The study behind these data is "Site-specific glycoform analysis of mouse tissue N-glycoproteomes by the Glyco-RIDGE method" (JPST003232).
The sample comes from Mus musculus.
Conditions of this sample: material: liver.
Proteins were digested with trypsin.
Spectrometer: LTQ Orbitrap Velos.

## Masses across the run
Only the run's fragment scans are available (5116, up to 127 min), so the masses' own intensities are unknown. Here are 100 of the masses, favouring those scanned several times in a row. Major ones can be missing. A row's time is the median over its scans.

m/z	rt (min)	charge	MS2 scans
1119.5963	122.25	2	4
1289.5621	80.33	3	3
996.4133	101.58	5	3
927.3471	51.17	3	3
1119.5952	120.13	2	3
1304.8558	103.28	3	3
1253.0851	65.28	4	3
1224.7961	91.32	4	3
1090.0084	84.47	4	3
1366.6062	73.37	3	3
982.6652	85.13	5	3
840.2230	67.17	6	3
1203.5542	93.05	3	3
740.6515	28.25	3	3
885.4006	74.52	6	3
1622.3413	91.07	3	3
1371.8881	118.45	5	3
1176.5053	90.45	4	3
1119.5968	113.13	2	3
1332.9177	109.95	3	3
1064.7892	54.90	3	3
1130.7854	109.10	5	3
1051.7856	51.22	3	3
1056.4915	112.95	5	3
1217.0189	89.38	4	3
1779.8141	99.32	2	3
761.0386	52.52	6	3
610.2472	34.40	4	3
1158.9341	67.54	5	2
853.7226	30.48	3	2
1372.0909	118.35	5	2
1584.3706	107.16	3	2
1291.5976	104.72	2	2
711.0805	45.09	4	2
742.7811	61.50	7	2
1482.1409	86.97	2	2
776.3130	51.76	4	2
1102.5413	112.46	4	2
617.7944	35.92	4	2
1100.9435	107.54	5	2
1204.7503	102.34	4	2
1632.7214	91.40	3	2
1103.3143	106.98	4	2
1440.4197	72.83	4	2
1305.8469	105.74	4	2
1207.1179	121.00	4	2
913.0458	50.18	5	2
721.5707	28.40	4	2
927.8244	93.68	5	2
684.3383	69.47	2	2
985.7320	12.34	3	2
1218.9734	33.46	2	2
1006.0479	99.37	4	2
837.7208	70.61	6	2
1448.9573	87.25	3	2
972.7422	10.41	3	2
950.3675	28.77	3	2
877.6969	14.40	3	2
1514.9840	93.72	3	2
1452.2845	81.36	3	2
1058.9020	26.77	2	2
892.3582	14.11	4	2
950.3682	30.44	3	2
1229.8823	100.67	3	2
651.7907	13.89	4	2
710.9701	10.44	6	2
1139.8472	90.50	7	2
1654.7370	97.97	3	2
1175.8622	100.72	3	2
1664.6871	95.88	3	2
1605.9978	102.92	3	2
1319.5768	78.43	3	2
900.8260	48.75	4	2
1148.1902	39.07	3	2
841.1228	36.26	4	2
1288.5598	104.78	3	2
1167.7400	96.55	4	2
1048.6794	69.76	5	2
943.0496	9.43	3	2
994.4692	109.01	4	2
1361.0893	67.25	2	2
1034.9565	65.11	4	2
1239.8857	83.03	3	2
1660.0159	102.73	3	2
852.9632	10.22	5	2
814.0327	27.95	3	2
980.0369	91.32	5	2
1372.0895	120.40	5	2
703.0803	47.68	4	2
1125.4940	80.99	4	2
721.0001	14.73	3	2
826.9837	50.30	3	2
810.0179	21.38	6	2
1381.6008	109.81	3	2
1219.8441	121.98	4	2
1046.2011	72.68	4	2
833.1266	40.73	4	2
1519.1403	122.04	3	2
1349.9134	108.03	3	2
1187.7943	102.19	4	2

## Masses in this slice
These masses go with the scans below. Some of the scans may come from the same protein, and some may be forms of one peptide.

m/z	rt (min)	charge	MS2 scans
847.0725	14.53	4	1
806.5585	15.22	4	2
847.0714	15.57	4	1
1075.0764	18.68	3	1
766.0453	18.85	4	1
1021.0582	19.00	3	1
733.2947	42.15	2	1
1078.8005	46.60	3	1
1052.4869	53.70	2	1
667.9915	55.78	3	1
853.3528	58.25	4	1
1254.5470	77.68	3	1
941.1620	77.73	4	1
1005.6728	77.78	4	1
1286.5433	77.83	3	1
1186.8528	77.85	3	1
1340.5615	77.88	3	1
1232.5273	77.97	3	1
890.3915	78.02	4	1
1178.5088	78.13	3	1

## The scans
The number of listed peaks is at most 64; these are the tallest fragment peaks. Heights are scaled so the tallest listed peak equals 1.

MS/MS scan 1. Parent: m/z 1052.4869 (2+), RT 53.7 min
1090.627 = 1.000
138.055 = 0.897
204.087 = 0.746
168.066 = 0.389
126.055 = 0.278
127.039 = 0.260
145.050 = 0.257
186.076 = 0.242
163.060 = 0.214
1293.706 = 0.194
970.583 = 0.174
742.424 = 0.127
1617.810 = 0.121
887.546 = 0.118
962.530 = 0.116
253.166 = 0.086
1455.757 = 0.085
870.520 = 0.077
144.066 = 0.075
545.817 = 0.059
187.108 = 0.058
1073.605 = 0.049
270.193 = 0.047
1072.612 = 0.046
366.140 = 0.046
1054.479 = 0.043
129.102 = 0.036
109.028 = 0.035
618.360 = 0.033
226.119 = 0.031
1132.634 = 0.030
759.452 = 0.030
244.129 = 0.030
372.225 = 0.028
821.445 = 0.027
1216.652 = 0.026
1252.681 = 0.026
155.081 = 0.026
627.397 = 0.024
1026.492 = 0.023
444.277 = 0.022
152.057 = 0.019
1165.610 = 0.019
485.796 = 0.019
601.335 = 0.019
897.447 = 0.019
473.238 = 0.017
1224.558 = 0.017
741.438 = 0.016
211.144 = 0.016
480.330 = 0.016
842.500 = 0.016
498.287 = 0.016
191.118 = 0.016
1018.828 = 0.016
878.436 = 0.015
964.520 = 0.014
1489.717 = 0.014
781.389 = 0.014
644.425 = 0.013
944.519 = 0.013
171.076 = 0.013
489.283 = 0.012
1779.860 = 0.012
Assignments: 1090.627 [Y1], 138.055 [HexNAc fragment], 204.087 [HexNAc], 168.066 [HexNAc-2H2O], 186.076 [HexNAc-H2O], 1293.706 [Y2], 1617.810 [Y4], 887.546 [Y0], 253.166 [b2-17], 1455.757 [Y3], 144.066 [HexNAc fragment], 545.817 [Y1^2], 270.193 [b2], 366.140 [HexHexNAc], 129.102 [y1-18], 618.360 [y5], 244.129 [y2-17], 627.397 [b5], 444.277 [Y0^2], 601.335 [y5-17], 741.438 [b6], 211.144 [internal PL], 480.330 [b4], 1779.860 [Y5]
ID: LRPLFN[+1216.4229]K (fairly confident, 90%)

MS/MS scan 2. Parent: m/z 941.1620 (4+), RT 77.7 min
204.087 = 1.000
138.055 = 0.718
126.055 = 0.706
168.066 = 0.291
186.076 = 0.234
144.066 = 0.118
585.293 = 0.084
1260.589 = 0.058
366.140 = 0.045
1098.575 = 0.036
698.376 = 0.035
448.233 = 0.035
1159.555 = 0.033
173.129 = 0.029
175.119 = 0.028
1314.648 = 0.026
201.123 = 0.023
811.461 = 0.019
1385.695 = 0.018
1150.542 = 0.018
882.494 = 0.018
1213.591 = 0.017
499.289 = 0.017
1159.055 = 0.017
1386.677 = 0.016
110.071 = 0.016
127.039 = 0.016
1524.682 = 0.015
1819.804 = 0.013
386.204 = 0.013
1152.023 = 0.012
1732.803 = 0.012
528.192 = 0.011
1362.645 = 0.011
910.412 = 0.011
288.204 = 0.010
Assignments: 204.087 [HexNAc], 138.055 [HexNAc fragment], 168.066 [HexNAc-2H2O], 186.076 [HexNAc-H2O], 144.066 [HexNAc fragment], 585.293 [y4], 1260.589 [Y1^2], 366.140 [HexHexNAc], 1098.575 [y9], 698.376 [y5], 448.233 [y3], 1159.555 [Y0^2 iso1], 173.129 [a2], 175.119 [y1], 1314.648 [y11], 201.123 [b2], 811.461 [y6], 1385.695 [y12], 882.494 [y7], 1213.591 [y10], 499.289 [b5], 1159.055 [Y0^2], 110.071 [immonium H], 386.204 [b4], 1732.803 [b17], 528.192 [Hex2HexNAc], 288.204 [y2]
ID: TVANLSGC[+57.0215]EATDSEALIHC[+57.0215]LR with an N-glycan of about 1445 Da, composition not settled (fairly confident, 90%)

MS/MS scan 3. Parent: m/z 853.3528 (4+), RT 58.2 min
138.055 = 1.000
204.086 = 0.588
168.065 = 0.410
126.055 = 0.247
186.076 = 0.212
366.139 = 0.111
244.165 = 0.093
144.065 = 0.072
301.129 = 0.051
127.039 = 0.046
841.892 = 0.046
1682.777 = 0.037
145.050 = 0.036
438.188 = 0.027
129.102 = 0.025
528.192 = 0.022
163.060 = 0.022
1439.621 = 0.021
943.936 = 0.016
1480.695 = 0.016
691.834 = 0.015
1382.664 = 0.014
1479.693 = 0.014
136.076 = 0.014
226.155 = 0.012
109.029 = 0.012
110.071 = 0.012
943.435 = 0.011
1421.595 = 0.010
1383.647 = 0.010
Assignments: 138.055 [HexNAc fragment], 204.086 [HexNAc], 168.065 [HexNAc-2H2O], 186.076 [HexNAc-H2O], 366.139 [HexHexNAc], 244.165 [y2], 144.065 [HexNAc fragment], 301.129 [b2], 841.892 [Y1^2], 1682.777 [Y1], 438.188 [b3], 129.102 [y1-18], 528.192 [Hex2HexNAc], 943.936 [Y2^2 iso1], 1480.695 [Y0 iso1], 1479.693 [Y0], 136.076 [immonium Y], 226.155 [y2-18], 110.071 [immonium H], 943.435 [Y2^2]
ID: YHHYSSNFSIPK plus an N-glycan near 1931 Da; its composition is open (fairly confident, 90%)

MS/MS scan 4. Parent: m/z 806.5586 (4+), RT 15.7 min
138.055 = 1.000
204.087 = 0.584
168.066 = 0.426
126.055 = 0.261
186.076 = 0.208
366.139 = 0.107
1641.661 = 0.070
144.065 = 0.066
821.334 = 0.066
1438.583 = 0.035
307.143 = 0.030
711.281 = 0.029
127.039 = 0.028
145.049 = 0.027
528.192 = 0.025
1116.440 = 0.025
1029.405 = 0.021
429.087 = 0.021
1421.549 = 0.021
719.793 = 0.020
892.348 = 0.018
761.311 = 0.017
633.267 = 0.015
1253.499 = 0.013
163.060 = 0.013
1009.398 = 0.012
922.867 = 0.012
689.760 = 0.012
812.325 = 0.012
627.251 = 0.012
Assignments: 138.055 [HexNAc fragment], 204.087 [HexNAc], 168.066 [HexNAc-2H2O], 186.076 [HexNAc-H2O], 366.139 [HexHexNAc], 1641.661 [Y1], 144.065 [HexNAc fragment], 821.334 [Y1^2], 1438.583 [Y0], 307.143 [y2], 528.192 [Hex2HexNAc], 1116.440 [y9], 1029.405 [y8], 719.793 [Y0^2], 892.348 [y7], 633.267 [y4], 1253.499 [y10], 922.867 [Y2^2], 627.251 [y10^2]
ID: AN[+1784.6344]HSHSGDYYC[+57.0215]K (fairly confident, 90%)

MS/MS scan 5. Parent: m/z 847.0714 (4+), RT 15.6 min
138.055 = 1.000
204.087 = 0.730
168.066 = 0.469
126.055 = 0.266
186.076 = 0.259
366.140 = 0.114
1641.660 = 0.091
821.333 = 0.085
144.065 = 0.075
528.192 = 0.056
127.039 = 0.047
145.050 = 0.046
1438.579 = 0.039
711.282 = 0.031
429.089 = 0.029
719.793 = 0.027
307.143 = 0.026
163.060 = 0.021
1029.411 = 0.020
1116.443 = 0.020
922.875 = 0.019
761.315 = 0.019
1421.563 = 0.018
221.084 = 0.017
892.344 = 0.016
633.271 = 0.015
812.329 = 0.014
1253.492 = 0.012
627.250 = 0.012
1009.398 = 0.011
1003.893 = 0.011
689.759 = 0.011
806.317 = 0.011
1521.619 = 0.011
Assignments: 138.055 [HexNAc fragment], 204.087 [HexNAc], 168.066 [HexNAc-2H2O], 186.076 [HexNAc-H2O], 366.140 [HexHexNAc], 1641.660 [Y1], 821.333 [Y1^2], 144.065 [HexNAc fragment], 528.192 [Hex2HexNAc], 1438.579 [Y0], 719.793 [Y0^2], 307.143 [y2], 1029.411 [y8], 1116.443 [y9], 922.875 [Y2^2], 892.344 [y7], 633.271 [y4], 1253.492 [y10], 627.250 [y10^2], 1003.893 [Y3^2], 806.317 [b8]
ID: AN[+1946.6873]HSHSGDYYC[+57.0215]K (fairly confident, 90%)

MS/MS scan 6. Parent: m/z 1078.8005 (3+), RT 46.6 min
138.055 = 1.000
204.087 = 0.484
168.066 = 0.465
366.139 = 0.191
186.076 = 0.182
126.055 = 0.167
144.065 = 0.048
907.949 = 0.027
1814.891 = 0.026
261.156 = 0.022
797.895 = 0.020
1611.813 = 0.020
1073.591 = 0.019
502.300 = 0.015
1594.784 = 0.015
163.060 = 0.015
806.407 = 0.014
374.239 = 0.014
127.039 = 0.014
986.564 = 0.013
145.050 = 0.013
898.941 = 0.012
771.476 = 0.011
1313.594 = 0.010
Assignments: 138.055 [HexNAc fragment], 204.087 [HexNAc], 168.066 [HexNAc-2H2O], 366.139 [HexHexNAc], 186.076 [HexNAc-H2O], 144.065 [HexNAc fragment], 907.949 [Y1^2], 1814.891 [Y1], 261.156 [y2], 1611.813 [Y0], 1073.591 [y11], 502.300 [y4], 806.407 [Y0^2], 374.239 [y3], 986.564 [y10], 771.476 [y7]
ID: EASN[+1622.5816]HSSGAGLVQINK (fairly confident, 90%)

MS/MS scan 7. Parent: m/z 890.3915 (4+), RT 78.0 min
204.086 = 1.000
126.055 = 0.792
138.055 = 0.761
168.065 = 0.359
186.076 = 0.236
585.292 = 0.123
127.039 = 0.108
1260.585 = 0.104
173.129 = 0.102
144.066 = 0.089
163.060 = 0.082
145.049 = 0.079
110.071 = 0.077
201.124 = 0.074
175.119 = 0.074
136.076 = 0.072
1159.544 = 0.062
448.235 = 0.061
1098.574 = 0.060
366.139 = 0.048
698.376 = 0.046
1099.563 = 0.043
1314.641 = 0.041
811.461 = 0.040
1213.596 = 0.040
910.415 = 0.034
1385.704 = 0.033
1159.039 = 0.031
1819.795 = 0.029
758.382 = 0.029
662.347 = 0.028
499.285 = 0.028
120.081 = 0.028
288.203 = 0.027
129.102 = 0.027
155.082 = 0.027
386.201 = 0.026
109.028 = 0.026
Assignments: 204.086 [HexNAc], 138.055 [HexNAc fragment], 168.065 [HexNAc-2H2O], 186.076 [HexNAc-H2O], 585.292 [y4], 1260.585 [Y1^2], 173.129 [a2], 144.066 [HexNAc fragment], 110.071 [immonium H], 201.124 [b2], 175.119 [y1], 1159.544 [Y0^2 iso1], 448.235 [y3], 1098.574 [y9], 366.139 [HexHexNAc], 698.376 [y5], 1314.641 [y11], 811.461 [y6], 1213.596 [y10], 1385.704 [y12], 1159.039 [Y0^2], 499.285 [b5], 288.203 [y2], 386.201 [b4]
ID: TVANLSGC[+57.0215]EATDSEALIHC[+57.0215]LR carrying about 1241 Da of N-glycan of unsettled composition (fairly confident, 90%)

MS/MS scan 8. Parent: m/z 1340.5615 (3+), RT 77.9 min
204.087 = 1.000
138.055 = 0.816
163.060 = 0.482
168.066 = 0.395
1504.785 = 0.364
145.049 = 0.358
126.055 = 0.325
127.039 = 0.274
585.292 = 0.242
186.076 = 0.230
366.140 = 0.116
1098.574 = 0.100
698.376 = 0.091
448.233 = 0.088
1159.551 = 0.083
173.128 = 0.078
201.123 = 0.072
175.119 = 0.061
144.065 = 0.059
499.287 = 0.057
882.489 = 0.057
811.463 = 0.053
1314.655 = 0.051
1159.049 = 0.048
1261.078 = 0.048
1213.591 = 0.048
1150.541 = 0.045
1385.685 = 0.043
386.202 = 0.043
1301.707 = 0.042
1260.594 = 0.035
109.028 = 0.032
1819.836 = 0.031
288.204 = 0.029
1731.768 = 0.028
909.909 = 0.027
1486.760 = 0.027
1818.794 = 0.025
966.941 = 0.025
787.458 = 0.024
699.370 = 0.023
Assignments: 204.087 [HexNAc], 138.055 [HexNAc fragment], 168.066 [HexNAc-2H2O], 585.292 [y4], 186.076 [HexNAc-H2O], 366.140 [HexHexNAc], 1098.574 [y9], 698.376 [y5], 448.233 [y3], 1159.551 [Y0^2 iso1], 173.128 [a2], 201.123 [b2], 175.119 [y1], 144.065 [HexNAc fragment], 499.287 [b5], 882.489 [y7], 811.463 [y6], 1314.655 [y11], 1159.049 [Y0^2], 1213.591 [y10], 1385.685 [y12], 386.202 [b4], 1260.594 [Y1^2], 288.204 [y2], 1731.768 [y15], 909.909 [y16^2], 1818.794 [y16]
ID: TVAN[+1702.5813]LSGC[+57.0215]EATDSEALIHC[+57.0215]LR (fairly confident, 90%)

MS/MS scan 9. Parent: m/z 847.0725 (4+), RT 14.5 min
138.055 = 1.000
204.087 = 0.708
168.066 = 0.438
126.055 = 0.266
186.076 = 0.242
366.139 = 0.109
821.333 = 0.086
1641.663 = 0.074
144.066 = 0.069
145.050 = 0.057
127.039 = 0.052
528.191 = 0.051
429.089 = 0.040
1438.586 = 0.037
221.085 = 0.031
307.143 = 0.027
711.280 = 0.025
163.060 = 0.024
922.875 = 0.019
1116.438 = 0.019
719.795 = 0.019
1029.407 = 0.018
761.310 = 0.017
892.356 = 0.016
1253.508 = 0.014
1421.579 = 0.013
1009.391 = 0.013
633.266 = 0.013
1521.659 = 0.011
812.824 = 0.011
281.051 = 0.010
Assignments: 138.055 [HexNAc fragment], 204.087 [HexNAc], 168.066 [HexNAc-2H2O], 186.076 [HexNAc-H2O], 366.139 [HexHexNAc], 821.333 [Y1^2], 1641.663 [Y1], 144.066 [HexNAc fragment], 528.191 [Hex2HexNAc], 1438.586 [Y0], 307.143 [y2], 922.875 [Y2^2], 1116.438 [y9], 719.795 [Y0^2], 1029.407 [y8], 892.356 [y7], 1253.508 [y10], 633.266 [y4]
ID: AN[+1946.6873]HSHSGDYYC[+57.0215]K (fairly confident, 90%)

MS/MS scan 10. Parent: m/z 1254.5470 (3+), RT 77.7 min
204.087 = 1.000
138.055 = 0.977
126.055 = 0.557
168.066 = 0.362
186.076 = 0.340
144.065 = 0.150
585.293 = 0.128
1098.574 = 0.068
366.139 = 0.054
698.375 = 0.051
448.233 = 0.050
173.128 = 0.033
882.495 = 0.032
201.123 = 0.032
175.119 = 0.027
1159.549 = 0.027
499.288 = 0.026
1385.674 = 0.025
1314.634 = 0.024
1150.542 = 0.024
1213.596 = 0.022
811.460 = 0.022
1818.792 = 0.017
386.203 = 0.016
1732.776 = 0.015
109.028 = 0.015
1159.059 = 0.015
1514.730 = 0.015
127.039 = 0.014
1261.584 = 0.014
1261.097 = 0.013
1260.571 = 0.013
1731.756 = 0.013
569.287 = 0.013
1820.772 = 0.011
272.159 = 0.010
Assignments: 204.087 [HexNAc], 138.055 [HexNAc fragment], 168.066 [HexNAc-2H2O], 186.076 [HexNAc-H2O], 144.065 [HexNAc fragment], 585.293 [y4], 1098.574 [y9], 366.139 [HexHexNAc], 698.375 [y5], 448.233 [y3], 173.128 [a2], 882.495 [y7], 201.123 [b2], 175.119 [y1], 499.288 [b5], 1385.674 [y12], 1314.634 [y11], 1213.596 [y10], 811.460 [y6], 1818.792 [y16], 386.203 [b4], 1732.776 [b17], 1159.059 [Y0^2], 1514.730 [y13], 1260.571 [Y1^2], 1731.756 [y15], 569.287 [b6-17], 272.159 [b3]
ID: TVANLSGC[+57.0215]EATDSEALIHC[+57.0215]LR plus an N-glycan near 1445 Da; its composition is open (fairly confident, 90%)

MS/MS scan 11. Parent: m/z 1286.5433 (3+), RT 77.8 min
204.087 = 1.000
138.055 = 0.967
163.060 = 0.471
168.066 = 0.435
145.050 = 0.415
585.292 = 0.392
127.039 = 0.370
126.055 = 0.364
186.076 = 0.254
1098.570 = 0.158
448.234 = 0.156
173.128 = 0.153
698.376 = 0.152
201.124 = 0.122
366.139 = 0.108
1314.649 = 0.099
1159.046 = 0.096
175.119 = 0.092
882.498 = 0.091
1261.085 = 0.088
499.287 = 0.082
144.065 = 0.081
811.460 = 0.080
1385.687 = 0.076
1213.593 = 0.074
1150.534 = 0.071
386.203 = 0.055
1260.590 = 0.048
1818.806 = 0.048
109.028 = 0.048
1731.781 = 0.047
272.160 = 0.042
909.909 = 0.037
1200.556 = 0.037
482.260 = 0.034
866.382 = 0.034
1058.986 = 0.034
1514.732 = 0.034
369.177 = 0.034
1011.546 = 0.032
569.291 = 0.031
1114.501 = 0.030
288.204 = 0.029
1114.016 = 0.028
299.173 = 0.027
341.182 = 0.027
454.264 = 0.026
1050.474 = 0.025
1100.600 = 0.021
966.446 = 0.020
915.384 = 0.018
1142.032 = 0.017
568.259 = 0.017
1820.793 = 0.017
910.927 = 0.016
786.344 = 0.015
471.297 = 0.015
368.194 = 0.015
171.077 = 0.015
Assignments: 204.087 [HexNAc], 138.055 [HexNAc fragment], 168.066 [HexNAc-2H2O], 585.292 [y4], 186.076 [HexNAc-H2O], 1098.570 [y9], 448.234 [y3], 173.128 [a2], 698.376 [y5], 201.124 [b2], 366.139 [HexHexNAc], 1314.649 [y11], 1159.046 [Y0^2], 175.119 [y1], 882.498 [y7], 1261.085 [Y1^2 iso1], 499.287 [b5], 144.065 [HexNAc fragment], 811.460 [y6], 1385.687 [y12], 1213.593 [y10], 386.203 [b4], 1260.590 [Y1^2], 1818.806 [y16], 1731.781 [y15], 272.160 [b3], 909.909 [y16^2], 482.260 [b5-17], 1058.986 [y19^2], 1514.732 [y13], 369.177 [b4-17], 1011.546 [y8], 569.291 [b6-17], 288.204 [y2], 299.173 [internal ANL], 341.182 [y5-17^2], 1050.474 [y19-17^2], 966.446 [y17^2], 915.384 [b9-17], 568.259 [y4-17], 786.344 [b8-17], 368.194 [b4-18]
ID: TVAN[+1540.5285]LSGC[+57.0215]EATDSEALIHC[+57.0215]LR (fairly confident, 90%)

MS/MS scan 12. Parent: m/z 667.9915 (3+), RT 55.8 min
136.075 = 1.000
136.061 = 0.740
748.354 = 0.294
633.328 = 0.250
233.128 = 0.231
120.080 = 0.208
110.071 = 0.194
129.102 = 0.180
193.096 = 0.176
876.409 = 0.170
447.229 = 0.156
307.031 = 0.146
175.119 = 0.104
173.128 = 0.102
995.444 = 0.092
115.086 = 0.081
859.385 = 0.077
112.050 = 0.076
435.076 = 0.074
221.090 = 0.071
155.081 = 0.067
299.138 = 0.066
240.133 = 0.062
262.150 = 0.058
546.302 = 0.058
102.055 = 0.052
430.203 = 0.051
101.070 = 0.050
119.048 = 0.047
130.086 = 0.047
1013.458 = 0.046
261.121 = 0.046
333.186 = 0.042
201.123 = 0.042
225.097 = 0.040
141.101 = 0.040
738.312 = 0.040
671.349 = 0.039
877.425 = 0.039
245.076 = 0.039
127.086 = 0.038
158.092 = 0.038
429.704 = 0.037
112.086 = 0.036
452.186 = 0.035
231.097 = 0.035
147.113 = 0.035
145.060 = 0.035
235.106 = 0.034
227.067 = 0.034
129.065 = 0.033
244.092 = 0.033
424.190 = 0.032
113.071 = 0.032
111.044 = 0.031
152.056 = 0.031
Assignments: 748.354 [y7], 633.328 [y6], 110.071 [immonium H], 876.409 [y8], 447.229 [y4], 175.119 [y1], 995.444 [b11-18], 859.385 [y8-17], 240.133 [b3-18], 262.150 [y2], 546.302 [y5], 430.203 [y4-17], 101.070 [immonium Q], 1013.458 [b11], 333.186 [y3], 158.092 [y1-17], 429.704 [y8-18^2], 112.086 [immonium R-17], 145.060 [b2], 424.190 [internal SAQH]
ID: GSISAQHSSASLQDSVNASR (confident, 99%)

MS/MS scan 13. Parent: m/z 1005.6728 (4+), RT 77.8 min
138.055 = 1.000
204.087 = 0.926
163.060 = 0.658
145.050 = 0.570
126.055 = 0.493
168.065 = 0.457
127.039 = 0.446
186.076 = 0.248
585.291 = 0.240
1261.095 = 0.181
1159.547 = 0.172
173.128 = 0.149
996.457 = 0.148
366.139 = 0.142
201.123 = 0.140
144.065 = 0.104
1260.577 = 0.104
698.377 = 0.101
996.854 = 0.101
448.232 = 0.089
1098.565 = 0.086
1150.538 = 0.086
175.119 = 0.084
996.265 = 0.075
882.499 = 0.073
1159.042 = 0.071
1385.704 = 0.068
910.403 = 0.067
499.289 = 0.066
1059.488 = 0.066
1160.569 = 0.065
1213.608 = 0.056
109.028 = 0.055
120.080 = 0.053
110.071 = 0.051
Assignments: 138.055 [HexNAc fragment], 204.087 [HexNAc], 168.065 [HexNAc-2H2O], 186.076 [HexNAc-H2O], 585.291 [y4], 1159.547 [Y0^2 iso1], 173.128 [a2], 366.139 [HexHexNAc], 201.123 [b2], 144.065 [HexNAc fragment], 1260.577 [Y1^2], 698.377 [y5], 448.232 [y3], 1098.565 [y9], 175.119 [y1], 882.499 [y7], 1159.042 [Y0^2], 1385.704 [y12], 499.289 [b5], 1213.608 [y10], 110.071 [immonium H]
ID: TVAN[+1702.5813]LSGC[+57.0215]EATDSEALIHC[+57.0215]LR (fairly confident, 90%)

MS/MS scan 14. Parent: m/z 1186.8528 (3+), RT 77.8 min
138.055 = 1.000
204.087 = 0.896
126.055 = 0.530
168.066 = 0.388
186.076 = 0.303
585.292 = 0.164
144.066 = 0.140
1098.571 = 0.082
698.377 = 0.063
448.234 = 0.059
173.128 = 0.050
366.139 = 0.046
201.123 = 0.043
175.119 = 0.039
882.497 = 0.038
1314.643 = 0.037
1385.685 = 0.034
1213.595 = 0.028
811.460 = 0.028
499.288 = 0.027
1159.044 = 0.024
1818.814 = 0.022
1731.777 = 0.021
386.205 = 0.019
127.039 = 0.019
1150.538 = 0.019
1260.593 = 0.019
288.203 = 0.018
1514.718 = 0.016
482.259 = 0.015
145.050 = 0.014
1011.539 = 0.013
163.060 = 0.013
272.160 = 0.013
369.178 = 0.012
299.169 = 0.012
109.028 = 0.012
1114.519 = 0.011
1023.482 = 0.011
Assignments: 138.055 [HexNAc fragment], 204.087 [HexNAc], 168.066 [HexNAc-2H2O], 186.076 [HexNAc-H2O], 585.292 [y4], 144.066 [HexNAc fragment], 1098.571 [y9], 698.377 [y5], 448.234 [y3], 173.128 [a2], 366.139 [HexHexNAc], 201.123 [b2], 175.119 [y1], 882.497 [y7], 1314.643 [y11], 1385.685 [y12], 1213.595 [y10], 811.460 [y6], 499.288 [b5], 1159.044 [Y0^2], 1818.814 [y16], 1731.777 [y15], 386.205 [b4], 1260.593 [Y1^2], 288.203 [y2], 1514.718 [y13], 482.259 [b5-17], 1011.539 [y8], 272.160 [b3], 369.178 [b4-17], 299.169 [internal ANL]
ID: TVANLSGC[+57.0215]EATDSEALIHC[+57.0215]LR, glycosylated (about 1241 Da of glycan, composition uncertain) (fairly confident, 90%)

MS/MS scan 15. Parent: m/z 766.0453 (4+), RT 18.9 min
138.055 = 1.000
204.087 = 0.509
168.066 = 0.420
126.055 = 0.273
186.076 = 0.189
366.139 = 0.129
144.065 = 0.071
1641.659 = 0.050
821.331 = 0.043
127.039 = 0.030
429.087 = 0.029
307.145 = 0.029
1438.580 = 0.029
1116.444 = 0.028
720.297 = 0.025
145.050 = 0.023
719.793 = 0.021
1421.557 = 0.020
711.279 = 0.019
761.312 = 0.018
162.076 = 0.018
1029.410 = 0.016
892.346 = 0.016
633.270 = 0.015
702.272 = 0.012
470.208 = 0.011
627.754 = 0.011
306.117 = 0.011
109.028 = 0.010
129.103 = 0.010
Assignments: 138.055 [HexNAc fragment], 204.087 [HexNAc], 168.066 [HexNAc-2H2O], 186.076 [HexNAc-H2O], 366.139 [HexHexNAc], 144.065 [HexNAc fragment], 1641.659 [Y1], 821.331 [Y1^2], 307.145 [y2], 1438.580 [Y0], 1116.444 [y9], 720.297 [Y0^2 iso1], 719.793 [Y0^2], 162.076 [b3^2], 1029.410 [y8], 892.346 [y7], 633.270 [y4], 470.208 [y3], 306.117 [b3-17], 129.103 [y1-18]
ID: AN[+1622.5816]HSHSGDYYC[+57.0215]K (fairly confident, 90%)

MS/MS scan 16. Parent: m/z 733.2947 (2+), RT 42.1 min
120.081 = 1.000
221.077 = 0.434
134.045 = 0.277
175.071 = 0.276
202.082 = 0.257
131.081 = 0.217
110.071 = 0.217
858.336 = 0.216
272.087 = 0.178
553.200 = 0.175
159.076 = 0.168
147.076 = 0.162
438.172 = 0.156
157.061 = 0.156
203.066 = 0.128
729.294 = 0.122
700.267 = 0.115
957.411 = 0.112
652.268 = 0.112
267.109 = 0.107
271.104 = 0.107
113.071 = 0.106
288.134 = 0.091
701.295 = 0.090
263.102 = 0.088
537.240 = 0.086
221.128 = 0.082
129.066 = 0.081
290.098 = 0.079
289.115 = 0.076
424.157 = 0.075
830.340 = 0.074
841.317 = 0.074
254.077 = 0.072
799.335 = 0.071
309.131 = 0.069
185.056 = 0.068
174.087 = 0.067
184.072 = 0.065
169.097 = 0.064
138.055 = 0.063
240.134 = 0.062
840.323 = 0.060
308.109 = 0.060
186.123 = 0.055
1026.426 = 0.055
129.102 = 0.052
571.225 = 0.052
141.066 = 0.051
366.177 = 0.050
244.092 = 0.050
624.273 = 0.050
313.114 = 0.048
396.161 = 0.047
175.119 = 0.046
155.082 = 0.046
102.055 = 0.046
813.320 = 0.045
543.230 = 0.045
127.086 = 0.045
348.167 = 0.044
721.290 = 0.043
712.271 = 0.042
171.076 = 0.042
Assignments: 120.081 [immonium F], 221.077 [y2], 134.045 [y1], 175.071 [internal SS], 202.082 [internal SN], 131.081 [a2], 110.071 [immonium H], 858.336 [b8], 159.076 [b2], 147.076 [internal SS-28], 438.172 [internal GNHE], 157.061 [internal SS-18], 203.066 [y2-18], 729.294 [b7], 957.411 [b9], 267.109 [internal HE], 271.104 [internal SNS-18], 288.134 [b3-18], 701.295 [a7], 263.102 [internal FD], 290.098 [y3-18], 289.115 [internal SNS], 424.157 [internal DGNH], 830.340 [a8], 841.317 [b8-17], 309.131 [internal GNH], 174.087 [internal SN-28], 184.072 [internal SN-18], 840.323 [b8-18], 308.109 [y3], 1026.426 [b10-18], 571.225 [b11-17^2], 141.066 [b2-18], 366.177 [internal HEV], 102.055 [immonium E], 348.167 [internal HEV-18], 712.271 [b7-17]
ID: GTFDGNHEVSNSSD (confident, 99%)

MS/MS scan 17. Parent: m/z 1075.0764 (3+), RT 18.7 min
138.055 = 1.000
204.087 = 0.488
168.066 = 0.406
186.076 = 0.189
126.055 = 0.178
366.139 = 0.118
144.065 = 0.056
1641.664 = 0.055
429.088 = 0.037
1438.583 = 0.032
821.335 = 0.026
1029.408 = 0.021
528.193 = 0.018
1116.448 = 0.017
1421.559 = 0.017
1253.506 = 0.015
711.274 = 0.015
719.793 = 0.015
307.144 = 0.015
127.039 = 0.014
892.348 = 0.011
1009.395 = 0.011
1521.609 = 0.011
Assignments: 138.055 [HexNAc fragment], 204.087 [HexNAc], 168.066 [HexNAc-2H2O], 186.076 [HexNAc-H2O], 366.139 [HexHexNAc], 144.065 [HexNAc fragment], 1641.664 [Y1], 1438.583 [Y0], 821.335 [Y1^2], 1029.408 [y8], 528.193 [Hex2HexNAc], 1116.448 [y9], 1253.506 [y10], 719.793 [Y0^2], 307.144 [y2], 892.348 [y7]
ID: AN[+1784.6344]HSHSGDYYC[+57.0215]K (fairly confident, 90%)

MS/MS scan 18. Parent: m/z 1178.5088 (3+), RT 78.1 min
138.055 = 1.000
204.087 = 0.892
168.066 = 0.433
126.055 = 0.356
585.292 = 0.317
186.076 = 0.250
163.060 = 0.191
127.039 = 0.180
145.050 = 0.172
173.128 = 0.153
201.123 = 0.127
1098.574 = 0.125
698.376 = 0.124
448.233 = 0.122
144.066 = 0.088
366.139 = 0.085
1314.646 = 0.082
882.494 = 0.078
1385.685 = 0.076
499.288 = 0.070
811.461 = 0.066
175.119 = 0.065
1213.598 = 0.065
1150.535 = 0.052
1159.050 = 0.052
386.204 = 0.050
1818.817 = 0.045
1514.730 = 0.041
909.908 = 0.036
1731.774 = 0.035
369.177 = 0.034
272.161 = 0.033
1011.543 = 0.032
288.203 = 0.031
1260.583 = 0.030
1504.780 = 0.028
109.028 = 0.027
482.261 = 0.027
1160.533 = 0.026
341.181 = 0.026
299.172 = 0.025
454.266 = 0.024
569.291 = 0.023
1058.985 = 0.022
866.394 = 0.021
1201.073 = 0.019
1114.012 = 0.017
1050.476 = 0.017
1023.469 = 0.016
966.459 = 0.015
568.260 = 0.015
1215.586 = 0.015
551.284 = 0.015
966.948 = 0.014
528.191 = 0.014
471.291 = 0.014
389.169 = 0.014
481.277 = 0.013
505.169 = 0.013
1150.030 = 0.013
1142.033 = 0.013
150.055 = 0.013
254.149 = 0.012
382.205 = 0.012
Assignments: 138.055 [HexNAc fragment], 204.087 [HexNAc], 168.066 [HexNAc-2H2O], 585.292 [y4], 186.076 [HexNAc-H2O], 173.128 [a2], 201.123 [b2], 1098.574 [y9], 698.376 [y5], 448.233 [y3], 144.066 [HexNAc fragment], 366.139 [HexHexNAc], 1314.646 [y11], 882.494 [y7], 1385.685 [y12], 499.288 [b5], 811.461 [y6], 175.119 [y1], 1213.598 [y10], 1159.050 [Y0^2], 386.204 [b4], 1818.817 [y16], 1514.730 [y13], 909.908 [y16^2], 1731.774 [y15], 369.177 [b4-17], 272.161 [b3], 1011.543 [y8], 288.203 [y2], 1260.583 [Y1^2], 482.261 [b5-17], 341.181 [y5-17^2], 299.172 [internal ANL], 569.291 [b6-17], 1058.985 [y19^2], 866.394 [y15^2], 1050.476 [y19-17^2], 1023.469 [y18^2], 966.459 [y17^2], 568.260 [y4-17], 528.191 [Hex2HexNAc], 471.291 [a5], 481.277 [b5-18], 254.149 [b3-18]
ID: TVAN[+1216.4229]LSGC[+57.0215]EATDSEALIHC[+57.0215]LR (fairly confident, 90%)

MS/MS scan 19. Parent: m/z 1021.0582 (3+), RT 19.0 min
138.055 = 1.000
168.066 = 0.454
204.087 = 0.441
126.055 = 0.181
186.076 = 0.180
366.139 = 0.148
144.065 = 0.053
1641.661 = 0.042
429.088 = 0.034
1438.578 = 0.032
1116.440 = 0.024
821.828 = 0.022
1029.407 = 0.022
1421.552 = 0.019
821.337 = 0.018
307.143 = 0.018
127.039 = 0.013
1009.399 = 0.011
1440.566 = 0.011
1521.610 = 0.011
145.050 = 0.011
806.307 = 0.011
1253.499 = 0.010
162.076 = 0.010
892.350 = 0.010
Assignments: 138.055 [HexNAc fragment], 168.066 [HexNAc-2H2O], 204.087 [HexNAc], 186.076 [HexNAc-H2O], 366.139 [HexHexNAc], 144.065 [HexNAc fragment], 1641.661 [Y1], 1438.578 [Y0], 1116.440 [y9], 1029.407 [y8], 821.337 [Y1^2], 307.143 [y2], 1253.499 [y10], 162.076 [b3^2], 892.350 [y7]
ID: AN[+1622.5816]HSHSGDYYC[+57.0215]K (fairly confident, 90%)

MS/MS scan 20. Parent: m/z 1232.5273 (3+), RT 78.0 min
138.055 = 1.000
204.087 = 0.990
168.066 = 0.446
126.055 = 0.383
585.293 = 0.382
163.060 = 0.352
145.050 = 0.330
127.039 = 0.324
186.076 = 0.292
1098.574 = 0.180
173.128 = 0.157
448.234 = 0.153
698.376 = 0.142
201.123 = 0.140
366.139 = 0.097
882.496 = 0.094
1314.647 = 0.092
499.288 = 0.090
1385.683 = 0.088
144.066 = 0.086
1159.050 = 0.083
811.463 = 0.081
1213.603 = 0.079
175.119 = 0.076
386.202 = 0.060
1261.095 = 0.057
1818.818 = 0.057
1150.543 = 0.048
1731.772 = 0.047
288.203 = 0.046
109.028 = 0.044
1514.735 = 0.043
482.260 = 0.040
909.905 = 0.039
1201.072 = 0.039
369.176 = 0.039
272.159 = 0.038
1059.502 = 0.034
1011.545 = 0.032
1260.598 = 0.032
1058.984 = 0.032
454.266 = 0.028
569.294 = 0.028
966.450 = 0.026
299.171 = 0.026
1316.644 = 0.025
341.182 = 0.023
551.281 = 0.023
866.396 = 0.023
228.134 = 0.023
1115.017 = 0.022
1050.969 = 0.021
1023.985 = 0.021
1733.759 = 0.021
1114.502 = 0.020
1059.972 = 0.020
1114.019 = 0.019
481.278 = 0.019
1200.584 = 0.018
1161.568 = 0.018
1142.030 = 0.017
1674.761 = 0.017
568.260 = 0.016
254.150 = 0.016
Assignments: 138.055 [HexNAc fragment], 204.087 [HexNAc], 168.066 [HexNAc-2H2O], 585.293 [y4], 186.076 [HexNAc-H2O], 1098.574 [y9], 173.128 [a2], 448.234 [y3], 698.376 [y5], 201.123 [b2], 366.139 [HexHexNAc], 882.496 [y7], 1314.647 [y11], 499.288 [b5], 1385.683 [y12], 144.066 [HexNAc fragment], 1159.050 [Y0^2], 811.463 [y6], 1213.603 [y10], 175.119 [y1], 386.202 [b4], 1261.095 [Y1^2 iso1], 1818.818 [y16], 1731.772 [y15], 288.203 [y2], 1514.735 [y13], 482.260 [b5-17], 909.905 [y16^2], 369.176 [b4-17], 272.159 [b3], 1011.545 [y8], 1260.598 [Y1^2], 1058.984 [y19^2], 569.294 [b6-17], 966.450 [y17^2], 299.171 [internal ANL], 341.182 [y5-17^2], 866.396 [y15^2], 228.134 [internal NL], 481.278 [b5-18], 1674.761 [y14], 568.260 [y4-17], 254.150 [b3-18]
ID: TVAN[+1378.4757]LSGC[+57.0215]EATDSEALIHC[+57.0215]LR (fairly confident, 90%)

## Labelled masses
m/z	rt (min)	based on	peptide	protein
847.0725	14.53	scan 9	AN[+1946.6873]HSHSGDYYC[+57.0215]K	Fcgr2 (or a close relative)
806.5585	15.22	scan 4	AN[+1784.6344]HSHSGDYYC[+57.0215]K	Fcgr2 (or a close relative)
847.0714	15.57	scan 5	AN[+1946.6873]HSHSGDYYC[+57.0215]K	Fcgr2 (or a close relative)
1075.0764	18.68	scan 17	AN[+1784.6344]HSHSGDYYC[+57.0215]K	Fcgr2 (or a close relative)
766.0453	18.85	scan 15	AN[+1622.5816]HSHSGDYYC[+57.0215]K	Fcgr2 (or a close relative)
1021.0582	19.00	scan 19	AN[+1622.5816]HSHSGDYYC[+57.0215]K	Fcgr2 (or a close relative)
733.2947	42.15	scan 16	GTFDGNHEVSNSSD	Cobll1
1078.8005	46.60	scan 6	EASN[+1622.5816]HSSGAGLVQINK	M6pr
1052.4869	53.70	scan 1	LRPLFN[+1216.4229]K	M6pr
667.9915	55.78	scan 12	GSISAQHSSASLQDSVNASR	Cobll1
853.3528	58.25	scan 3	YHHYSSNFSIPK, glycosylated (about 1931 Da of glycan, composition uncertain)	Fcgr2
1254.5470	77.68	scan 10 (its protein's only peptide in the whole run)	TVANLSGC[+57.0215]EATDSEALIHC[+57.0215]LR carrying about 1445 Da of N-glycan of unsettled composition	Ces2a (rests on one peptide)
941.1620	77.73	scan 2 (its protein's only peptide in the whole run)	TVANLSGC[+57.0215]EATDSEALIHC[+57.0215]LR carrying about 1445 Da of N-glycan of unsettled composition	Ces2a (rests on one peptide)
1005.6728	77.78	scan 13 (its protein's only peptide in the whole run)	TVAN[+1702.5813]LSGC[+57.0215]EATDSEALIHC[+57.0215]LR	Ces2a (rests on one peptide)
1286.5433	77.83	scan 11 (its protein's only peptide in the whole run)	TVAN[+1540.5285]LSGC[+57.0215]EATDSEALIHC[+57.0215]LR	Ces2a (rests on one peptide)
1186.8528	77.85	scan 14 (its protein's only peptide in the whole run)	TVANLSGC[+57.0215]EATDSEALIHC[+57.0215]LR carrying about 1241 Da of N-glycan of unsettled composition	Ces2a (rests on one peptide)
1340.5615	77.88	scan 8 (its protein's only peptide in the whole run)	TVAN[+1702.5813]LSGC[+57.0215]EATDSEALIHC[+57.0215]LR	Ces2a (rests on one peptide)
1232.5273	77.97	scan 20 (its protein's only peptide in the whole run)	TVAN[+1378.4757]LSGC[+57.0215]EATDSEALIHC[+57.0215]LR	Ces2a (rests on one peptide)
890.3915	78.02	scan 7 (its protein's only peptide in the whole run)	TVANLSGC[+57.0215]EATDSEALIHC[+57.0215]LR with an N-glycan of about 1241 Da, composition not settled	Ces2a (rests on one peptide)
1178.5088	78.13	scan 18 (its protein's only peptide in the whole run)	TVAN[+1216.4229]LSGC[+57.0215]EATDSEALIHC[+57.0215]LR	Ces2a (rests on one peptide)

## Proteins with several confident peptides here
- Scans 1 and 6: 2 peptides of Cation-dependent mannose-6-phosphate receptor (M6pr, P24668). These scans cover residues 53-59 and 81-96 of its 278 residues.
- Scans 3, 4, 5, 9, 15, 17 and 19: 2 peptides of Low affinity immunoglobulin gamma Fc region receptor II (Fcgr2, P08101). These scans cover residues 160-183 of its 330 residues. 1 of the peptides could also come from a close relative.
- Scans 12 and 16: 2 peptides of Cordon-bleu protein-like 1 (Cobll1, Q3UMF0). These scans cover residues 695-708 and 720-739 of its 1273 residues.